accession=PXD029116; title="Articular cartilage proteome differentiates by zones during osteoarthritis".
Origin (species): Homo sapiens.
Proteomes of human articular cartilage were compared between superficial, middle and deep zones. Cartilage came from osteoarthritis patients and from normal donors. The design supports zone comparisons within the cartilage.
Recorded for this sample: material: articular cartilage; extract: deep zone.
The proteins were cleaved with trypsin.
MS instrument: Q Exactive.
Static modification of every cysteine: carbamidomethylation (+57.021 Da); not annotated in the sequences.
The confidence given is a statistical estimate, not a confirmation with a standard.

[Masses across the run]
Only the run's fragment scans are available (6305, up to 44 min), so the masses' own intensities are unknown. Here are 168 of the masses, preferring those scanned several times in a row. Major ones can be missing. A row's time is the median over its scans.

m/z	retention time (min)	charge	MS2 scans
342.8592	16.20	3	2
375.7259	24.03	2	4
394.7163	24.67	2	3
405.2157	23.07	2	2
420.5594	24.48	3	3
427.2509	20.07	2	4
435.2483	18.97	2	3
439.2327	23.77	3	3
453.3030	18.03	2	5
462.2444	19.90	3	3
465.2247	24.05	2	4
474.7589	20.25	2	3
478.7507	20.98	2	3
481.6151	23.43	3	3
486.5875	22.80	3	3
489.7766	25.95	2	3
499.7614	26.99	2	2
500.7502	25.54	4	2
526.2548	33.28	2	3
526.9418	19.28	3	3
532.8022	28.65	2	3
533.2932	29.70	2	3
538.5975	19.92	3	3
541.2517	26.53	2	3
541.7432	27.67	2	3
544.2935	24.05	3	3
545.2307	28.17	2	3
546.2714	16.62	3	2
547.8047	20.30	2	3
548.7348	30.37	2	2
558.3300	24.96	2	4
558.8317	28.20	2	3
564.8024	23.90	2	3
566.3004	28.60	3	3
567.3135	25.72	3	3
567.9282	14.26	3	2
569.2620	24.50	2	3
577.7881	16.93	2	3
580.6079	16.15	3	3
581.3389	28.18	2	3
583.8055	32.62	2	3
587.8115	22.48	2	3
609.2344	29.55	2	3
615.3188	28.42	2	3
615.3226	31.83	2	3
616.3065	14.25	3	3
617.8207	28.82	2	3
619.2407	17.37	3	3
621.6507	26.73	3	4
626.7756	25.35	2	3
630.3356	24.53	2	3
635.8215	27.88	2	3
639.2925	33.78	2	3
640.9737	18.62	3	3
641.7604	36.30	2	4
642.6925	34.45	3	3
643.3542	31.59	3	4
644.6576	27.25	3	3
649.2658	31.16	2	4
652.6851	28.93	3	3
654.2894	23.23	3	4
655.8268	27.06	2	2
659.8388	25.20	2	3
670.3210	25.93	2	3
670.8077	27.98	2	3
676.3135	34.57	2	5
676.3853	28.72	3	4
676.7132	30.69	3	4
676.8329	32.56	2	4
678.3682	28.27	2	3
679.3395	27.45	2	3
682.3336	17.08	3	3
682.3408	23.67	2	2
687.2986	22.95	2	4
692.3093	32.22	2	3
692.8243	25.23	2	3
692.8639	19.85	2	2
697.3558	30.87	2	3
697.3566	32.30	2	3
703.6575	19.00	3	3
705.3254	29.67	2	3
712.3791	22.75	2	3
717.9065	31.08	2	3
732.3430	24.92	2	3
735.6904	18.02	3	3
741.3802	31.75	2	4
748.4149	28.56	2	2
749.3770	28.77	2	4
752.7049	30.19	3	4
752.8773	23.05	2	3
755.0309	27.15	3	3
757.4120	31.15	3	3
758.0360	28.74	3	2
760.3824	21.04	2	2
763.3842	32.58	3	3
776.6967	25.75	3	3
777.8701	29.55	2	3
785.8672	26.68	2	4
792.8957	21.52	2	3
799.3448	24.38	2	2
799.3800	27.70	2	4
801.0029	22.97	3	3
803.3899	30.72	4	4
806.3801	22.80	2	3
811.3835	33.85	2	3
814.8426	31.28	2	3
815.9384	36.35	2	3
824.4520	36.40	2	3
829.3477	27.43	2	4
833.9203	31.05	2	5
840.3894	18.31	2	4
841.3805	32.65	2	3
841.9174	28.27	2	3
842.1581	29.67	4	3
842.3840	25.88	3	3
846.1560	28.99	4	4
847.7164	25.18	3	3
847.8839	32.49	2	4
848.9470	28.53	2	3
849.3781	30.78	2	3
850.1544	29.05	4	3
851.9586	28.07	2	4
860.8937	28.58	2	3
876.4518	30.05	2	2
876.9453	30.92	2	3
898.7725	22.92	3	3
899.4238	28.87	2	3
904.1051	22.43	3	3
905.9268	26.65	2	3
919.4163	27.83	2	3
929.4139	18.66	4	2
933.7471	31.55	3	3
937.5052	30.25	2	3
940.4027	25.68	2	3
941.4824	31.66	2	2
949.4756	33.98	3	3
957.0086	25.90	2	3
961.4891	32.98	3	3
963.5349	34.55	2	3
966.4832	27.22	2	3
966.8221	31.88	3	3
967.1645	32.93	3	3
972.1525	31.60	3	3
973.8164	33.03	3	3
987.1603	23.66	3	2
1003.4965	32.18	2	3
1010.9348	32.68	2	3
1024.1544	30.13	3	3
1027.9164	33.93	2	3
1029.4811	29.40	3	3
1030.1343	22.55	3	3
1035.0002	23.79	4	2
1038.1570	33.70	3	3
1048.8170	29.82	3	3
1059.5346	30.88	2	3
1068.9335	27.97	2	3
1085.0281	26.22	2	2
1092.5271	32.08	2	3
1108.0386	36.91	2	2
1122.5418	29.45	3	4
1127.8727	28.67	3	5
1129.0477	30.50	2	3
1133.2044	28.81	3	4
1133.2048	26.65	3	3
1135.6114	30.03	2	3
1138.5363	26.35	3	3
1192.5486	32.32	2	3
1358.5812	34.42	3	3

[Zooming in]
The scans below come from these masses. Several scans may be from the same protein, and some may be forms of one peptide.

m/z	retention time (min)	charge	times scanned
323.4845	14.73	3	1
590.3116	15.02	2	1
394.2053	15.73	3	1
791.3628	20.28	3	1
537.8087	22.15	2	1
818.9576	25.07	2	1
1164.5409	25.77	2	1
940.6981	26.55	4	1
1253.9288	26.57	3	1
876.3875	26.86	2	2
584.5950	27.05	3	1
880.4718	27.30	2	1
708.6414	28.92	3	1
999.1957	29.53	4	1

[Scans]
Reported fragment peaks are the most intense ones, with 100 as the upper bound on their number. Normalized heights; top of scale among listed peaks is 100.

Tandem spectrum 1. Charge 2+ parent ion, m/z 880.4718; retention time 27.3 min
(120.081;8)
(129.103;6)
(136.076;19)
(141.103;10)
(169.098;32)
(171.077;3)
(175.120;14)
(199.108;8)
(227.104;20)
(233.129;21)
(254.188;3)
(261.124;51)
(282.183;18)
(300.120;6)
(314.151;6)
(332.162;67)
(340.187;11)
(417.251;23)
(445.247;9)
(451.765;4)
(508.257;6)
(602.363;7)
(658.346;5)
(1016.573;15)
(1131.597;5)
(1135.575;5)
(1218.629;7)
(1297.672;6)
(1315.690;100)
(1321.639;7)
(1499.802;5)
Peak labels:
imm. Y: 136.076
internal-PA-CO: 141.103
internal-PA: 169.098
y1: 175.120
a2: 233.129
b2: 261.124
internal-PAI: 282.183
internal-PSD: 300.120
b3-H2O: 314.151
b3: 332.162
a4: 417.251
b4: 445.247
y5: 602.363
y12++: 658.346
y9: 1016.573
y10: 1131.597
y11: 1218.629
y12-H2O: 1297.672
y12: 1315.690
y14: 1499.802
Plausible peptides:
1) YPAIPSDATLEVQSLR [0.99]

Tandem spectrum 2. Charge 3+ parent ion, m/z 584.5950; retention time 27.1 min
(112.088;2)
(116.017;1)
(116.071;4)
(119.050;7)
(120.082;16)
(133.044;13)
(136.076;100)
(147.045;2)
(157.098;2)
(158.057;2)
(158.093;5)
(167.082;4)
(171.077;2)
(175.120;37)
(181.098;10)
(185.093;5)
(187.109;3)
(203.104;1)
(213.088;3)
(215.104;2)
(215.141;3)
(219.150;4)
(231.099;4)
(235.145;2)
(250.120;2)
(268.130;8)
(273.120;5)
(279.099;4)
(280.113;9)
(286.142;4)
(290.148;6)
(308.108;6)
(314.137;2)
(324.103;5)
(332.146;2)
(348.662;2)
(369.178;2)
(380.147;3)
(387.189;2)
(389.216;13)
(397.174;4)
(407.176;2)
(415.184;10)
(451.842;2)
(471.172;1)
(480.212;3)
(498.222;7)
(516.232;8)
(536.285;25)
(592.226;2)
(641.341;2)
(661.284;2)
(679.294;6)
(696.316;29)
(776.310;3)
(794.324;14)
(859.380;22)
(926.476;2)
Peak labels:
imm. R-NH3: 112.088
imm. F: 120.082
imm. C(cam): 133.044
imm. Y: 136.076
a2: 157.098
y1-NH3: 158.093
b2-H2O: 167.082
y1: 175.120
b2: 185.093
internal-DV-CO: 187.109
internal-TE-CO: 203.104
internal-TE-H2O: 213.088
internal-DV: 215.104
internal-TE: 231.099
b3-H2O: 268.130
y2-NH3: 273.120
internal-YD: 279.099
internal-CF-CO: 280.113
b3: 286.142
y2: 290.148
internal-CF: 308.108
internal-TET-H2O: 314.137
internal-YC: 324.103
internal-TET: 332.146
y5++: 348.662
internal-TYD: 380.147
a4: 387.189
y3: 389.216
b4-H2O: 397.174
internal-CFV: 407.176
b4: 415.184
internal-YCF: 471.172
b5-H2O: 498.222
b5: 516.232
y4: 536.285
b6-H2O: 661.284
b6: 679.294
y5: 696.316
b7-H2O: 776.310
b7: 794.324
y6: 859.380
Plausible peptides:
1) PSTETYDVYCFVDR [0.99]

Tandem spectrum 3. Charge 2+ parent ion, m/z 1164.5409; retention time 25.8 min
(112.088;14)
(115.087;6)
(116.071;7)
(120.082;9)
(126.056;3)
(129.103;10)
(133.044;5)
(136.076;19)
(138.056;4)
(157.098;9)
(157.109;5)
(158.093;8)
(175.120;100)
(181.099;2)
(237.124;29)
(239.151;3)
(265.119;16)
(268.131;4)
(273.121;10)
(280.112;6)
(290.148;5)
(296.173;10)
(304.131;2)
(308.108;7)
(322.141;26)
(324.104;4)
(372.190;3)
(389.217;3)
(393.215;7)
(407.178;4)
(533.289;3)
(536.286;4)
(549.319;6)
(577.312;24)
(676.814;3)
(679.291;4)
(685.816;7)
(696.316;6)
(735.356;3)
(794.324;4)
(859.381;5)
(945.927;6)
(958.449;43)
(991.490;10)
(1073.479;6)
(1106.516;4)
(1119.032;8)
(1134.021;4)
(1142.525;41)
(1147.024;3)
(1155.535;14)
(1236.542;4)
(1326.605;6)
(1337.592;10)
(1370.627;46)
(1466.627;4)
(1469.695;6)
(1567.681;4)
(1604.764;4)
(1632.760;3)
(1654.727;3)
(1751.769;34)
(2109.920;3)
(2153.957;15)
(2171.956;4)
Compared with scan 2, this peptide measures about 576.30 Da heavier. Recurring here: scan 2's y1, y2, y3, y4, y5 and y6. Moved by the same mass: scan 2's b4 to 991.490 (b9 here), b7 to 1370.627 (b12 here).
Peak labels:
imm. R-NH3: 112.088
imm. F: 120.082
internal-GV-CO: 129.103
imm. C(cam): 133.044
imm. Y: 136.076
internal-GV: 157.098
y1-H2O: 157.109
y1-NH3: 158.093
y1: 175.120
a2: 237.124
b2: 265.119
y2-NH3: 273.121
internal-CF-CO: 280.112
y2: 290.148
b3-H2O: 304.131
internal-CF: 308.108
b3: 322.141
internal-YC: 324.104
y3-NH3: 372.190
y3: 389.217
internal-CFV: 407.178
y4: 536.286
a5: 549.319
b5: 577.312
b12-H2O++: 676.814
y5-NH3: 679.291
b12++: 685.816
y5: 696.316
b13++: 735.356
y6: 859.381
y15-NH3++: 945.927
y7: 958.449
b9: 991.490
y8: 1073.479
precursor-H2O++: 1155.535
y9: 1236.542
y10: 1337.592
b12: 1370.627
y11: 1466.627
b13: 1469.695
y12: 1567.681
a14: 1604.764
b14: 1632.760
y13: 1654.727
y14: 1751.769
b18: 2153.957
Plausible peptides:
1) TYGVRPSTETYDVYCFVDR [0.99]

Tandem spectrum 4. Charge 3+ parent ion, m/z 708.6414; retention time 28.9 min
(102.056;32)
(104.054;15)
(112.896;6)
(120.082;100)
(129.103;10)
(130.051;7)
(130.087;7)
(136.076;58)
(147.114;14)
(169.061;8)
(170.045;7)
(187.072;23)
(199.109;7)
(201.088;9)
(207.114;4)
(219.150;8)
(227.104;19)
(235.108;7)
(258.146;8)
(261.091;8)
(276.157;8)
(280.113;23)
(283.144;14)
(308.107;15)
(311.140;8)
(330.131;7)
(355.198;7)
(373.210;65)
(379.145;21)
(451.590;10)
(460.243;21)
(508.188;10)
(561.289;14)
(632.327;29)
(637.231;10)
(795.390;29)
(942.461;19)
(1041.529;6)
Peak labels:
imm. E: 102.056
imm. M: 104.054
imm. F: 120.082
y1-H2O: 129.103
y1-NH3: 130.087
imm. Y: 136.076
y1: 147.114
internal-EG-H2O: 169.061
internal-EG: 187.072
internal-PE-CO: 199.109
internal-AE: 201.088
internal-YA-CO: 207.114
internal-PE: 227.104
internal-YA: 235.108
y2-H2O: 258.146
internal-EM: 261.091
y2: 276.157
a2: 280.113
internal-FY-CO: 283.144
b2: 308.107
internal-FY: 311.140
internal-AEE: 330.131
y3-H2O: 355.198
y3: 373.210
b3: 379.145
y4: 460.243
b4: 508.188
y5: 561.289
y6: 632.327
b5: 637.231
y7: 795.390
y8: 942.461
y9: 1041.529
Plausible peptides:
1) CFAEEMEGEVFYATSPEK [0.99]

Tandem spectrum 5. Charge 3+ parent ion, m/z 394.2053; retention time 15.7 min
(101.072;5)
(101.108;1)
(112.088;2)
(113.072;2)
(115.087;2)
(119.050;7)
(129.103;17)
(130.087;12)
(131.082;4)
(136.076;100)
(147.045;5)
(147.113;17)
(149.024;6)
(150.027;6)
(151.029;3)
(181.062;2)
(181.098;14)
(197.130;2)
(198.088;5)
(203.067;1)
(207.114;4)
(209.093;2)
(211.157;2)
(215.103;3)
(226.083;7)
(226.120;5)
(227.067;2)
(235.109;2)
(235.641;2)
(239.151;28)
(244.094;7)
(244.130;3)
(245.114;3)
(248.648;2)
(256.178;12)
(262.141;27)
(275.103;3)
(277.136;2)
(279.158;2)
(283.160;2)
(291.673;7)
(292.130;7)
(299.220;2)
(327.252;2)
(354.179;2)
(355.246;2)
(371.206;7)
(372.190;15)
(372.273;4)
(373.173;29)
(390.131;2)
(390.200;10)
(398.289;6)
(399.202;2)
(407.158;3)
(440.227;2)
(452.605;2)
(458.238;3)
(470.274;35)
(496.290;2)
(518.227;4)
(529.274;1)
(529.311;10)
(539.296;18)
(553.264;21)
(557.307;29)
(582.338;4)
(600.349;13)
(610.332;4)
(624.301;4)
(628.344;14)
Peak labels:
imm. Q: 101.072
imm. K: 101.108
imm. R-NH3: 112.088
y1-H2O: 129.103
y1-NH3: 130.087
imm. Y: 136.076
y1: 147.113
internal-N(deam)S: 203.067
internal-AY-CO: 207.114
internal-VN(deam): 215.103
internal-AY: 235.109
b4++: 235.641
b2-NH3: 239.151
internal-QD: 244.094
y2-H2O: 244.130
y2-NH3: 245.114
b2: 256.178
y2: 262.141
y4++: 277.136
b5++: 279.158
internal-YQ: 292.130
a3: 327.252
b3: 355.246
internal-RVN(deam): 371.206
y3-H2O: 372.190
y3-NH3: 373.173
y3: 390.200
internal-YQD: 407.158
internal-RVN(deam)S: 458.238
b4: 470.274
a5: 529.311
b5-H2O: 539.296
y4: 553.264
b5: 557.307
a6: 600.349
b6-H2O: 610.332
y5: 624.301
b6: 628.344
Plausible peptides:
1) VRVN(deam)SAYQDK [0.99]

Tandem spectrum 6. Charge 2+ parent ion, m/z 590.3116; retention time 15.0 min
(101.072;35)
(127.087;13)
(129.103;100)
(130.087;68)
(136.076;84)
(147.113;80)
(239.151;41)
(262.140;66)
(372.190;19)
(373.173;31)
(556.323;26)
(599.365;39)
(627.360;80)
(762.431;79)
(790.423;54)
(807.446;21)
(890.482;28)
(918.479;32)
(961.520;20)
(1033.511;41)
Against scan 5, the neutral mass is about 0.99 Da lighter. The peaks in common include that scan's y1 and y2. Shifted by that mass: that scan's b5 to 556.323, b6 to 627.360.
Peak labels:
imm. Q: 101.072
y1-H2O: 129.103
y1-NH3: 130.087
imm. Y: 136.076
y1: 147.113
b2-NH3: 239.151
y2: 262.140
y3-H2O: 372.190
y3-NH3: 373.173
b5: 556.323
a6: 599.365
b6: 627.360
a7: 762.431
b7: 790.423
b8: 918.479
b9: 1033.511
Plausible peptides:
1) VRVNSAYQDK [0.99]

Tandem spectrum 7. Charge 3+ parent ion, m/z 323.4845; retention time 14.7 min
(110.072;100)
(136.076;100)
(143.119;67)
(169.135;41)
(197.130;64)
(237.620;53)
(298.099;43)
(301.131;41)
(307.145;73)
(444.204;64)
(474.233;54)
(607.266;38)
Peak labels:
imm. H: 110.072
imm. Y: 136.076
internal-HC: 298.099
internal-YH: 301.131
y2: 307.145
y3: 444.204
y4: 607.266
Plausible peptides:
1) M(ox)TLYHCK [0.98]

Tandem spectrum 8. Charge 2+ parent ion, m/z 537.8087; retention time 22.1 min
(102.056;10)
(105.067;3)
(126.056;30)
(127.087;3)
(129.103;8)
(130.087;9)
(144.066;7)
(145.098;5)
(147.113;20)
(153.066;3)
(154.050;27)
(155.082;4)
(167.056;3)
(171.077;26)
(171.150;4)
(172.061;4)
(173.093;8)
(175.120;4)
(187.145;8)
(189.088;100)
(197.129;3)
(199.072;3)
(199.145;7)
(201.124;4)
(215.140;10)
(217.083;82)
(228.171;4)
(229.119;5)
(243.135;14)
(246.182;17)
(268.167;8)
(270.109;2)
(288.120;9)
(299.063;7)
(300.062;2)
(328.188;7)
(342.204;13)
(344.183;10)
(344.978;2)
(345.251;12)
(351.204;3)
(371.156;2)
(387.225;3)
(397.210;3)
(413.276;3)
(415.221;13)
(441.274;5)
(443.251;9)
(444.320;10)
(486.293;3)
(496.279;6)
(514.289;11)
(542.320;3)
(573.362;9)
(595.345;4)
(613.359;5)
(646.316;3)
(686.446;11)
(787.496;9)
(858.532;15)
Peak labels:
imm. E: 102.056
y1-H2O: 129.103
y1-NH3: 130.087
internal-AT-CO: 145.098
y1: 147.113
internal-AT-H2O: 155.082
internal-VV-CO: 171.150
internal-AT: 173.093
internal-TL-CO: 187.145
a2: 189.088
internal-TL-H2O: 197.129
b2-H2O: 199.072
internal-VV: 199.145
internal-EV-CO: 201.124
internal-TL: 215.140
b2: 217.083
y2-H2O: 228.171
internal-EV: 229.119
internal-LE: 243.135
y2: 246.182
b3-H2O: 270.109
b3: 288.120
internal-EVV: 328.188
internal-LEV: 342.204
internal-TLE: 344.183
y3: 345.251
b4-H2O: 371.156
internal-EATL: 415.221
internal-LEVV: 441.274
internal-TLEV: 443.251
y4: 444.320
y5: 573.362
y6: 686.446
y7: 787.496
y8: 858.532
Plausible peptides:
1) SEATLEVVVK [0.99]

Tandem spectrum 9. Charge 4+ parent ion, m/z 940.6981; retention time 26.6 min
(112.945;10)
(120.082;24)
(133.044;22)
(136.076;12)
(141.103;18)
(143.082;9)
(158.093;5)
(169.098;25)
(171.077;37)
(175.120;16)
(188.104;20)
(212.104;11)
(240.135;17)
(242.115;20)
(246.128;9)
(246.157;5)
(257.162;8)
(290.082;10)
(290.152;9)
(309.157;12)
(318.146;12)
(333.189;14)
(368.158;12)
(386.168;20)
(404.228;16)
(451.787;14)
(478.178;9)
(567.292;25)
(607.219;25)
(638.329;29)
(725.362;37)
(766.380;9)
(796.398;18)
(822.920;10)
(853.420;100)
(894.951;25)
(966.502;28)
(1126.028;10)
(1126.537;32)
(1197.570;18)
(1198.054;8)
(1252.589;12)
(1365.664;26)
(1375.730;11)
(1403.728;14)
Peak labels:
imm. F: 120.082
imm. C(cam): 133.044
imm. Y: 136.076
internal-PA-CO: 141.103
internal-AA: 143.082
y1-NH3: 158.093
internal-PA: 169.098
internal-P(ox)G: 171.077
y1: 175.120
internal-PAA: 240.135
internal-P(ox)GA: 242.115
y2: 246.157
internal-CE: 290.082
internal-P(ox)GF: 318.146
y3: 333.189
b5-H2O: 368.158
b5: 386.168
y4: 404.228
internal-P(ox)GFC: 478.178
y5: 567.292
internal-P(ox)GFCE: 607.219
y6: 638.329
y7: 725.362
y8: 796.398
y9: 853.420
b20++: 894.951
y10: 966.502
y11: 1126.537
y12: 1197.570
b25++: 1198.054
b14: 1252.589
Plausible peptides:
1) GSP(ox)GAP(ox)GEAGRP(ox)GLP(ox)GPVGLP(ox)GFCEPAACLGASAYASAR [0.30]

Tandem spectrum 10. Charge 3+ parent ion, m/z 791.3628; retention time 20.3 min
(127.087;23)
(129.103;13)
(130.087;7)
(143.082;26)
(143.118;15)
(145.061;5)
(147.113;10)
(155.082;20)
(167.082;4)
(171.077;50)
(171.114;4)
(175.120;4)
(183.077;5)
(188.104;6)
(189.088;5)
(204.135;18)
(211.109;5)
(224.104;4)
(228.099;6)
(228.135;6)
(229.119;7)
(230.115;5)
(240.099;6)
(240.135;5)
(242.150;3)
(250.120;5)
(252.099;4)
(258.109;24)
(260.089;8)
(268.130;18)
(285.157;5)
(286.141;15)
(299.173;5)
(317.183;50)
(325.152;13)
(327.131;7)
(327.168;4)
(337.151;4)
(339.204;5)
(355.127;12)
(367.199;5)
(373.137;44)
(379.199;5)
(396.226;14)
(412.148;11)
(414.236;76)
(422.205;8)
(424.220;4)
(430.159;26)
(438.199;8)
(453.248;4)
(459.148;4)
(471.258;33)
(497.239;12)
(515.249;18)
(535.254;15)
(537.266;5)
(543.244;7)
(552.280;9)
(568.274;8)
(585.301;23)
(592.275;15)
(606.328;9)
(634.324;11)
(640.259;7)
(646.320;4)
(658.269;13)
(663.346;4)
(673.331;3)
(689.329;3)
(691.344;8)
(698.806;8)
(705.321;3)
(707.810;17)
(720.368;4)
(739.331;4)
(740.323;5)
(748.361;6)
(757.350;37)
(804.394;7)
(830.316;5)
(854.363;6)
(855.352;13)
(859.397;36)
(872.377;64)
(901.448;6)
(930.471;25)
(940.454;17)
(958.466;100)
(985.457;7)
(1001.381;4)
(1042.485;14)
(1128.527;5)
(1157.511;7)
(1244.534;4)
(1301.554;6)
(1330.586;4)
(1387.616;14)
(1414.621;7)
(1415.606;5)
Peak labels:
a2: 127.087
y1-H2O: 129.103
y1-NH3: 130.087
internal-P(ox)G-CO: 143.082
internal-GI-CO: 143.118
internal-GS: 145.061
y1: 147.113
b2: 155.082
internal-P(ox)G: 171.077
internal-GI: 171.114
y2: 204.135
internal-PP(ox): 211.109
internal-ID: 229.119
internal-P(ox)GS-H2O: 240.099
a3: 240.135
b3-H2O: 250.120
internal-P(ox)GS: 258.109
internal-GSD: 260.089
b3: 268.130
internal-DGI: 286.141
y3-H2O: 299.173
y3: 317.183
b4: 325.152
internal-GVP(ox)G: 327.168
internal-PP(ox)GV: 367.199
internal-P(ox)GSD: 373.137
y4-H2O: 396.226
y4: 414.236
b5: 422.205
internal-P(ox)GSDG: 430.159
internal-P(ox)GPP(ox)G: 438.199
y5: 471.258
b6: 535.254
internal-P(ox)GPP(ox)GV: 537.266
internal-P(ox)GSDGI: 543.244
y6-NH3: 568.274
y6: 585.301
b7: 592.275
b8: 689.329
y15-H2O++: 698.806
y15++: 707.810
y8-NH3: 740.323
y8: 757.350
y9-H2O: 854.363
y9-NH3: 855.352
b10: 859.397
y9: 872.377
a11: 930.471
b11-H2O: 940.454
b11: 958.466
y10: 985.457
y11: 1042.485
b13: 1128.527
y12: 1157.511
y13: 1244.534
y14: 1301.554
b15: 1330.586
b16: 1387.616
y15: 1414.621
Plausible peptides:
1) GPP(ox)GPP(ox)GPP(ox)GVP(ox)GSDGIDGDNGPP(ox)GK [0.60]

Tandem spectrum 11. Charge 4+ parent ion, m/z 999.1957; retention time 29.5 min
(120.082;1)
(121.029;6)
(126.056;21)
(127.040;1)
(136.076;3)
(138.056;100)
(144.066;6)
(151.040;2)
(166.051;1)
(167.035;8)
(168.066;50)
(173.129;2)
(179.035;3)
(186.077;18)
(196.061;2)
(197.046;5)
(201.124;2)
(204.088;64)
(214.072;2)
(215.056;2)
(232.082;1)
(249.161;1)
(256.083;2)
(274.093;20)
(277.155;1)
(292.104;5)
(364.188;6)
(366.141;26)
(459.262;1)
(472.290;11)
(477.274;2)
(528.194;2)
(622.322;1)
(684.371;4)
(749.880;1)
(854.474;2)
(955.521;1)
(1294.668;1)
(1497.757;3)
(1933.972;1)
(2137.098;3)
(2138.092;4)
Peak labels: none
Plausible peptides: unknown

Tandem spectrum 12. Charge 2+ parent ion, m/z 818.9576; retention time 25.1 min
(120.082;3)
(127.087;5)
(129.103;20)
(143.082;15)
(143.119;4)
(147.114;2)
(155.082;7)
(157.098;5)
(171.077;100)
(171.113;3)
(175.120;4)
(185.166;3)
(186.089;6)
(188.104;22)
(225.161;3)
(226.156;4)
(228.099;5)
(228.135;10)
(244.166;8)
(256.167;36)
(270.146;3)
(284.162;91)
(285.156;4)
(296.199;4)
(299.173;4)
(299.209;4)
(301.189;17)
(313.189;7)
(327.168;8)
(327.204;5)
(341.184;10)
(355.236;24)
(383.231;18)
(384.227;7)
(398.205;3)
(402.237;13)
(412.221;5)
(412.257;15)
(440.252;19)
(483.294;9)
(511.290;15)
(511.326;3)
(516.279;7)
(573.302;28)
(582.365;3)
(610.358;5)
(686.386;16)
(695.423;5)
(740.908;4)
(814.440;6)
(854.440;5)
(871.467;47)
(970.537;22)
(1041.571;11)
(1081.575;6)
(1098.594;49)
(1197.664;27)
Peak labels:
internal-GP-CO: 127.087
a2: 129.103
internal-P(ox)G-CO: 143.082
internal-GI-CO: 143.119
y1: 147.114
internal-GP: 155.082
b2: 157.098
internal-P(ox)G: 171.077
internal-GI: 171.113
internal-GQ: 186.089
y2-H2O: 226.156
internal-VGA: 228.135
y2: 244.166
b3: 270.146
y3-NH3: 284.162
internal-VGQ: 285.156
a4: 299.173
y3: 301.189
b4: 327.168
internal-GIVG: 327.204
internal-VP(ox)GI: 383.231
y4-H2O: 384.227
y4: 402.237
a5: 412.257
b5: 440.252
internal-P(ox)GIVGA: 511.290
y5: 516.279
y6: 573.302
y7: 686.386
y16++: 740.908
y8: 814.440
y9-NH3: 854.440
y9: 871.467
y10: 970.537
y11: 1041.571
y12-NH3: 1081.575
y12: 1098.594
y13: 1197.664
Plausible peptides:
1) GVP(ox)GIVGAVGQIGNTGPK [0.90]

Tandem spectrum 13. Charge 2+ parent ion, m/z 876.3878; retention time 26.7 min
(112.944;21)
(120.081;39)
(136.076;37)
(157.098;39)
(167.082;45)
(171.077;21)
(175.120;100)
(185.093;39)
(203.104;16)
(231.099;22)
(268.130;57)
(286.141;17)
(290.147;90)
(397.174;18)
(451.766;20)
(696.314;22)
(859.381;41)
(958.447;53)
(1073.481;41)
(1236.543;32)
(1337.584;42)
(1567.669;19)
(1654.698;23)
The same neutral mass as scan 2, at another charge and at about the same time. The peaks in common include that scan's b2, b3, y1, y2, y5 and y6.
Peak labels:
imm. F: 120.081
imm. Y: 136.076
a2: 157.098
b2-H2O: 167.082
y1: 175.120
b2: 185.093
internal-TE-CO: 203.104
internal-TE: 231.099
b3-H2O: 268.130
b3: 286.141
y2: 290.147
b4-H2O: 397.174
y5: 696.314
y6: 859.381
y7: 958.447
y8: 1073.481
y9: 1236.543
y10: 1337.584
y12: 1567.669
y13: 1654.698
Plausible peptides:
1) PSTETYDVYCFVDR [0.99]

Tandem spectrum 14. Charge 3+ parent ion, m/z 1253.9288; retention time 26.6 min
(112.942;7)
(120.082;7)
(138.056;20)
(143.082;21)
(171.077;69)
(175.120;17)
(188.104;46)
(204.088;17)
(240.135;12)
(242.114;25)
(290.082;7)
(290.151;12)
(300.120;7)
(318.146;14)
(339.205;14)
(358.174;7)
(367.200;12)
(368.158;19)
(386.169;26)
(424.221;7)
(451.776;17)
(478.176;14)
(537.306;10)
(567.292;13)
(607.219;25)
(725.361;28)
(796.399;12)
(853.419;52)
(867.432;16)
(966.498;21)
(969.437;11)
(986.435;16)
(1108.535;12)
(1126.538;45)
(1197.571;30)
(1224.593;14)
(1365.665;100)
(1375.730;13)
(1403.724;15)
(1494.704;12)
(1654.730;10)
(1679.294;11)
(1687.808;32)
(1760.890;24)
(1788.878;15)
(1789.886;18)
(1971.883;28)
Peak labels:
imm. F: 120.082
internal-AA: 143.082
internal-P(ox)G: 171.077
y1: 175.120
internal-PAA: 240.135
internal-P(ox)GA: 242.114
internal-CE: 290.082
internal-P(ox)GE: 300.120
internal-P(ox)GF: 318.146
a5: 358.174
internal-P(ox)GPV: 367.200
b5-H2O: 368.158
b5: 386.169
internal-P(ox)GPVG: 424.221
internal-P(ox)GFC: 478.176
internal-P(ox)GPVGL: 537.306
y5: 567.292
internal-P(ox)GFCE: 607.219
y7: 725.361
y8: 796.399
y9: 853.419
y10: 966.498
b11: 969.437
y19++: 986.435
y11-H2O: 1108.535
y11: 1126.538
y12: 1197.571
y15: 1494.704
y16: 1654.730
y34-NH3++: 1679.294
y34++: 1687.808
a20: 1760.890
b20: 1788.878
b20 isotope: 1789.886
y19: 1971.883
Plausible peptides:
1) GSP(ox)GAP(ox)GEAGRP(ox)GLP(ox)GPVGLP(ox)GFCEPAACLGASAYASAR [0.30]

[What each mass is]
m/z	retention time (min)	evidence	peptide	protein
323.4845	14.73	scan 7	M(ox)TLYHCK	RNASE4
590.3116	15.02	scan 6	VRVNSAYQDK	ACAN
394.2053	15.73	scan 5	VRVN(deam)SAYQDK	ACAN
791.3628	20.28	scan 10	GPP(ox)GPP(ox)GPP(ox)GVP(ox)GSDGIDGDNGPP(ox)GK (uncertain)	COL9A2, if the peptide is right
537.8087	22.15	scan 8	SEATLEVVVK	ACAN
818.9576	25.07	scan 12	GVP(ox)GIVGAVGQIGNTGPK	COL9A2
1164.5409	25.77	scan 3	TYGVRPSTETYDVYCFVDR	ACAN
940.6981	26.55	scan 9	GSP(ox)GAP(ox)GEAGRP(ox)GLP(ox)GPVGLP(ox)GFCEPAACLGASAYASAR (only a guess)	COL9A2, if the peptide is right
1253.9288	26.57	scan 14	GSP(ox)GAP(ox)GEAGRP(ox)GLP(ox)GPVGLP(ox)GFCEPAACLGASAYASAR (only a guess)	COL9A2, if the peptide is right
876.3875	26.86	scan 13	PSTETYDVYCFVDR	ACAN
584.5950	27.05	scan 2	PSTETYDVYCFVDR	ACAN
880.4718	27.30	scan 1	YPAIPSDATLEVQSLR	ACAN
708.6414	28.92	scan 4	CFAEEMEGEVFYATSPEK	ACAN
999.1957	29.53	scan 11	unknown	-

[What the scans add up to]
- Scans 1, 2, 3, 4, 5, 6, 8 and 13: 6 peptides of Aggrecan core protein (ACAN, P16112). These scans cover residues 94-103, 109-124, 142-151, 246-263 and 557-575 of its 2530 residues.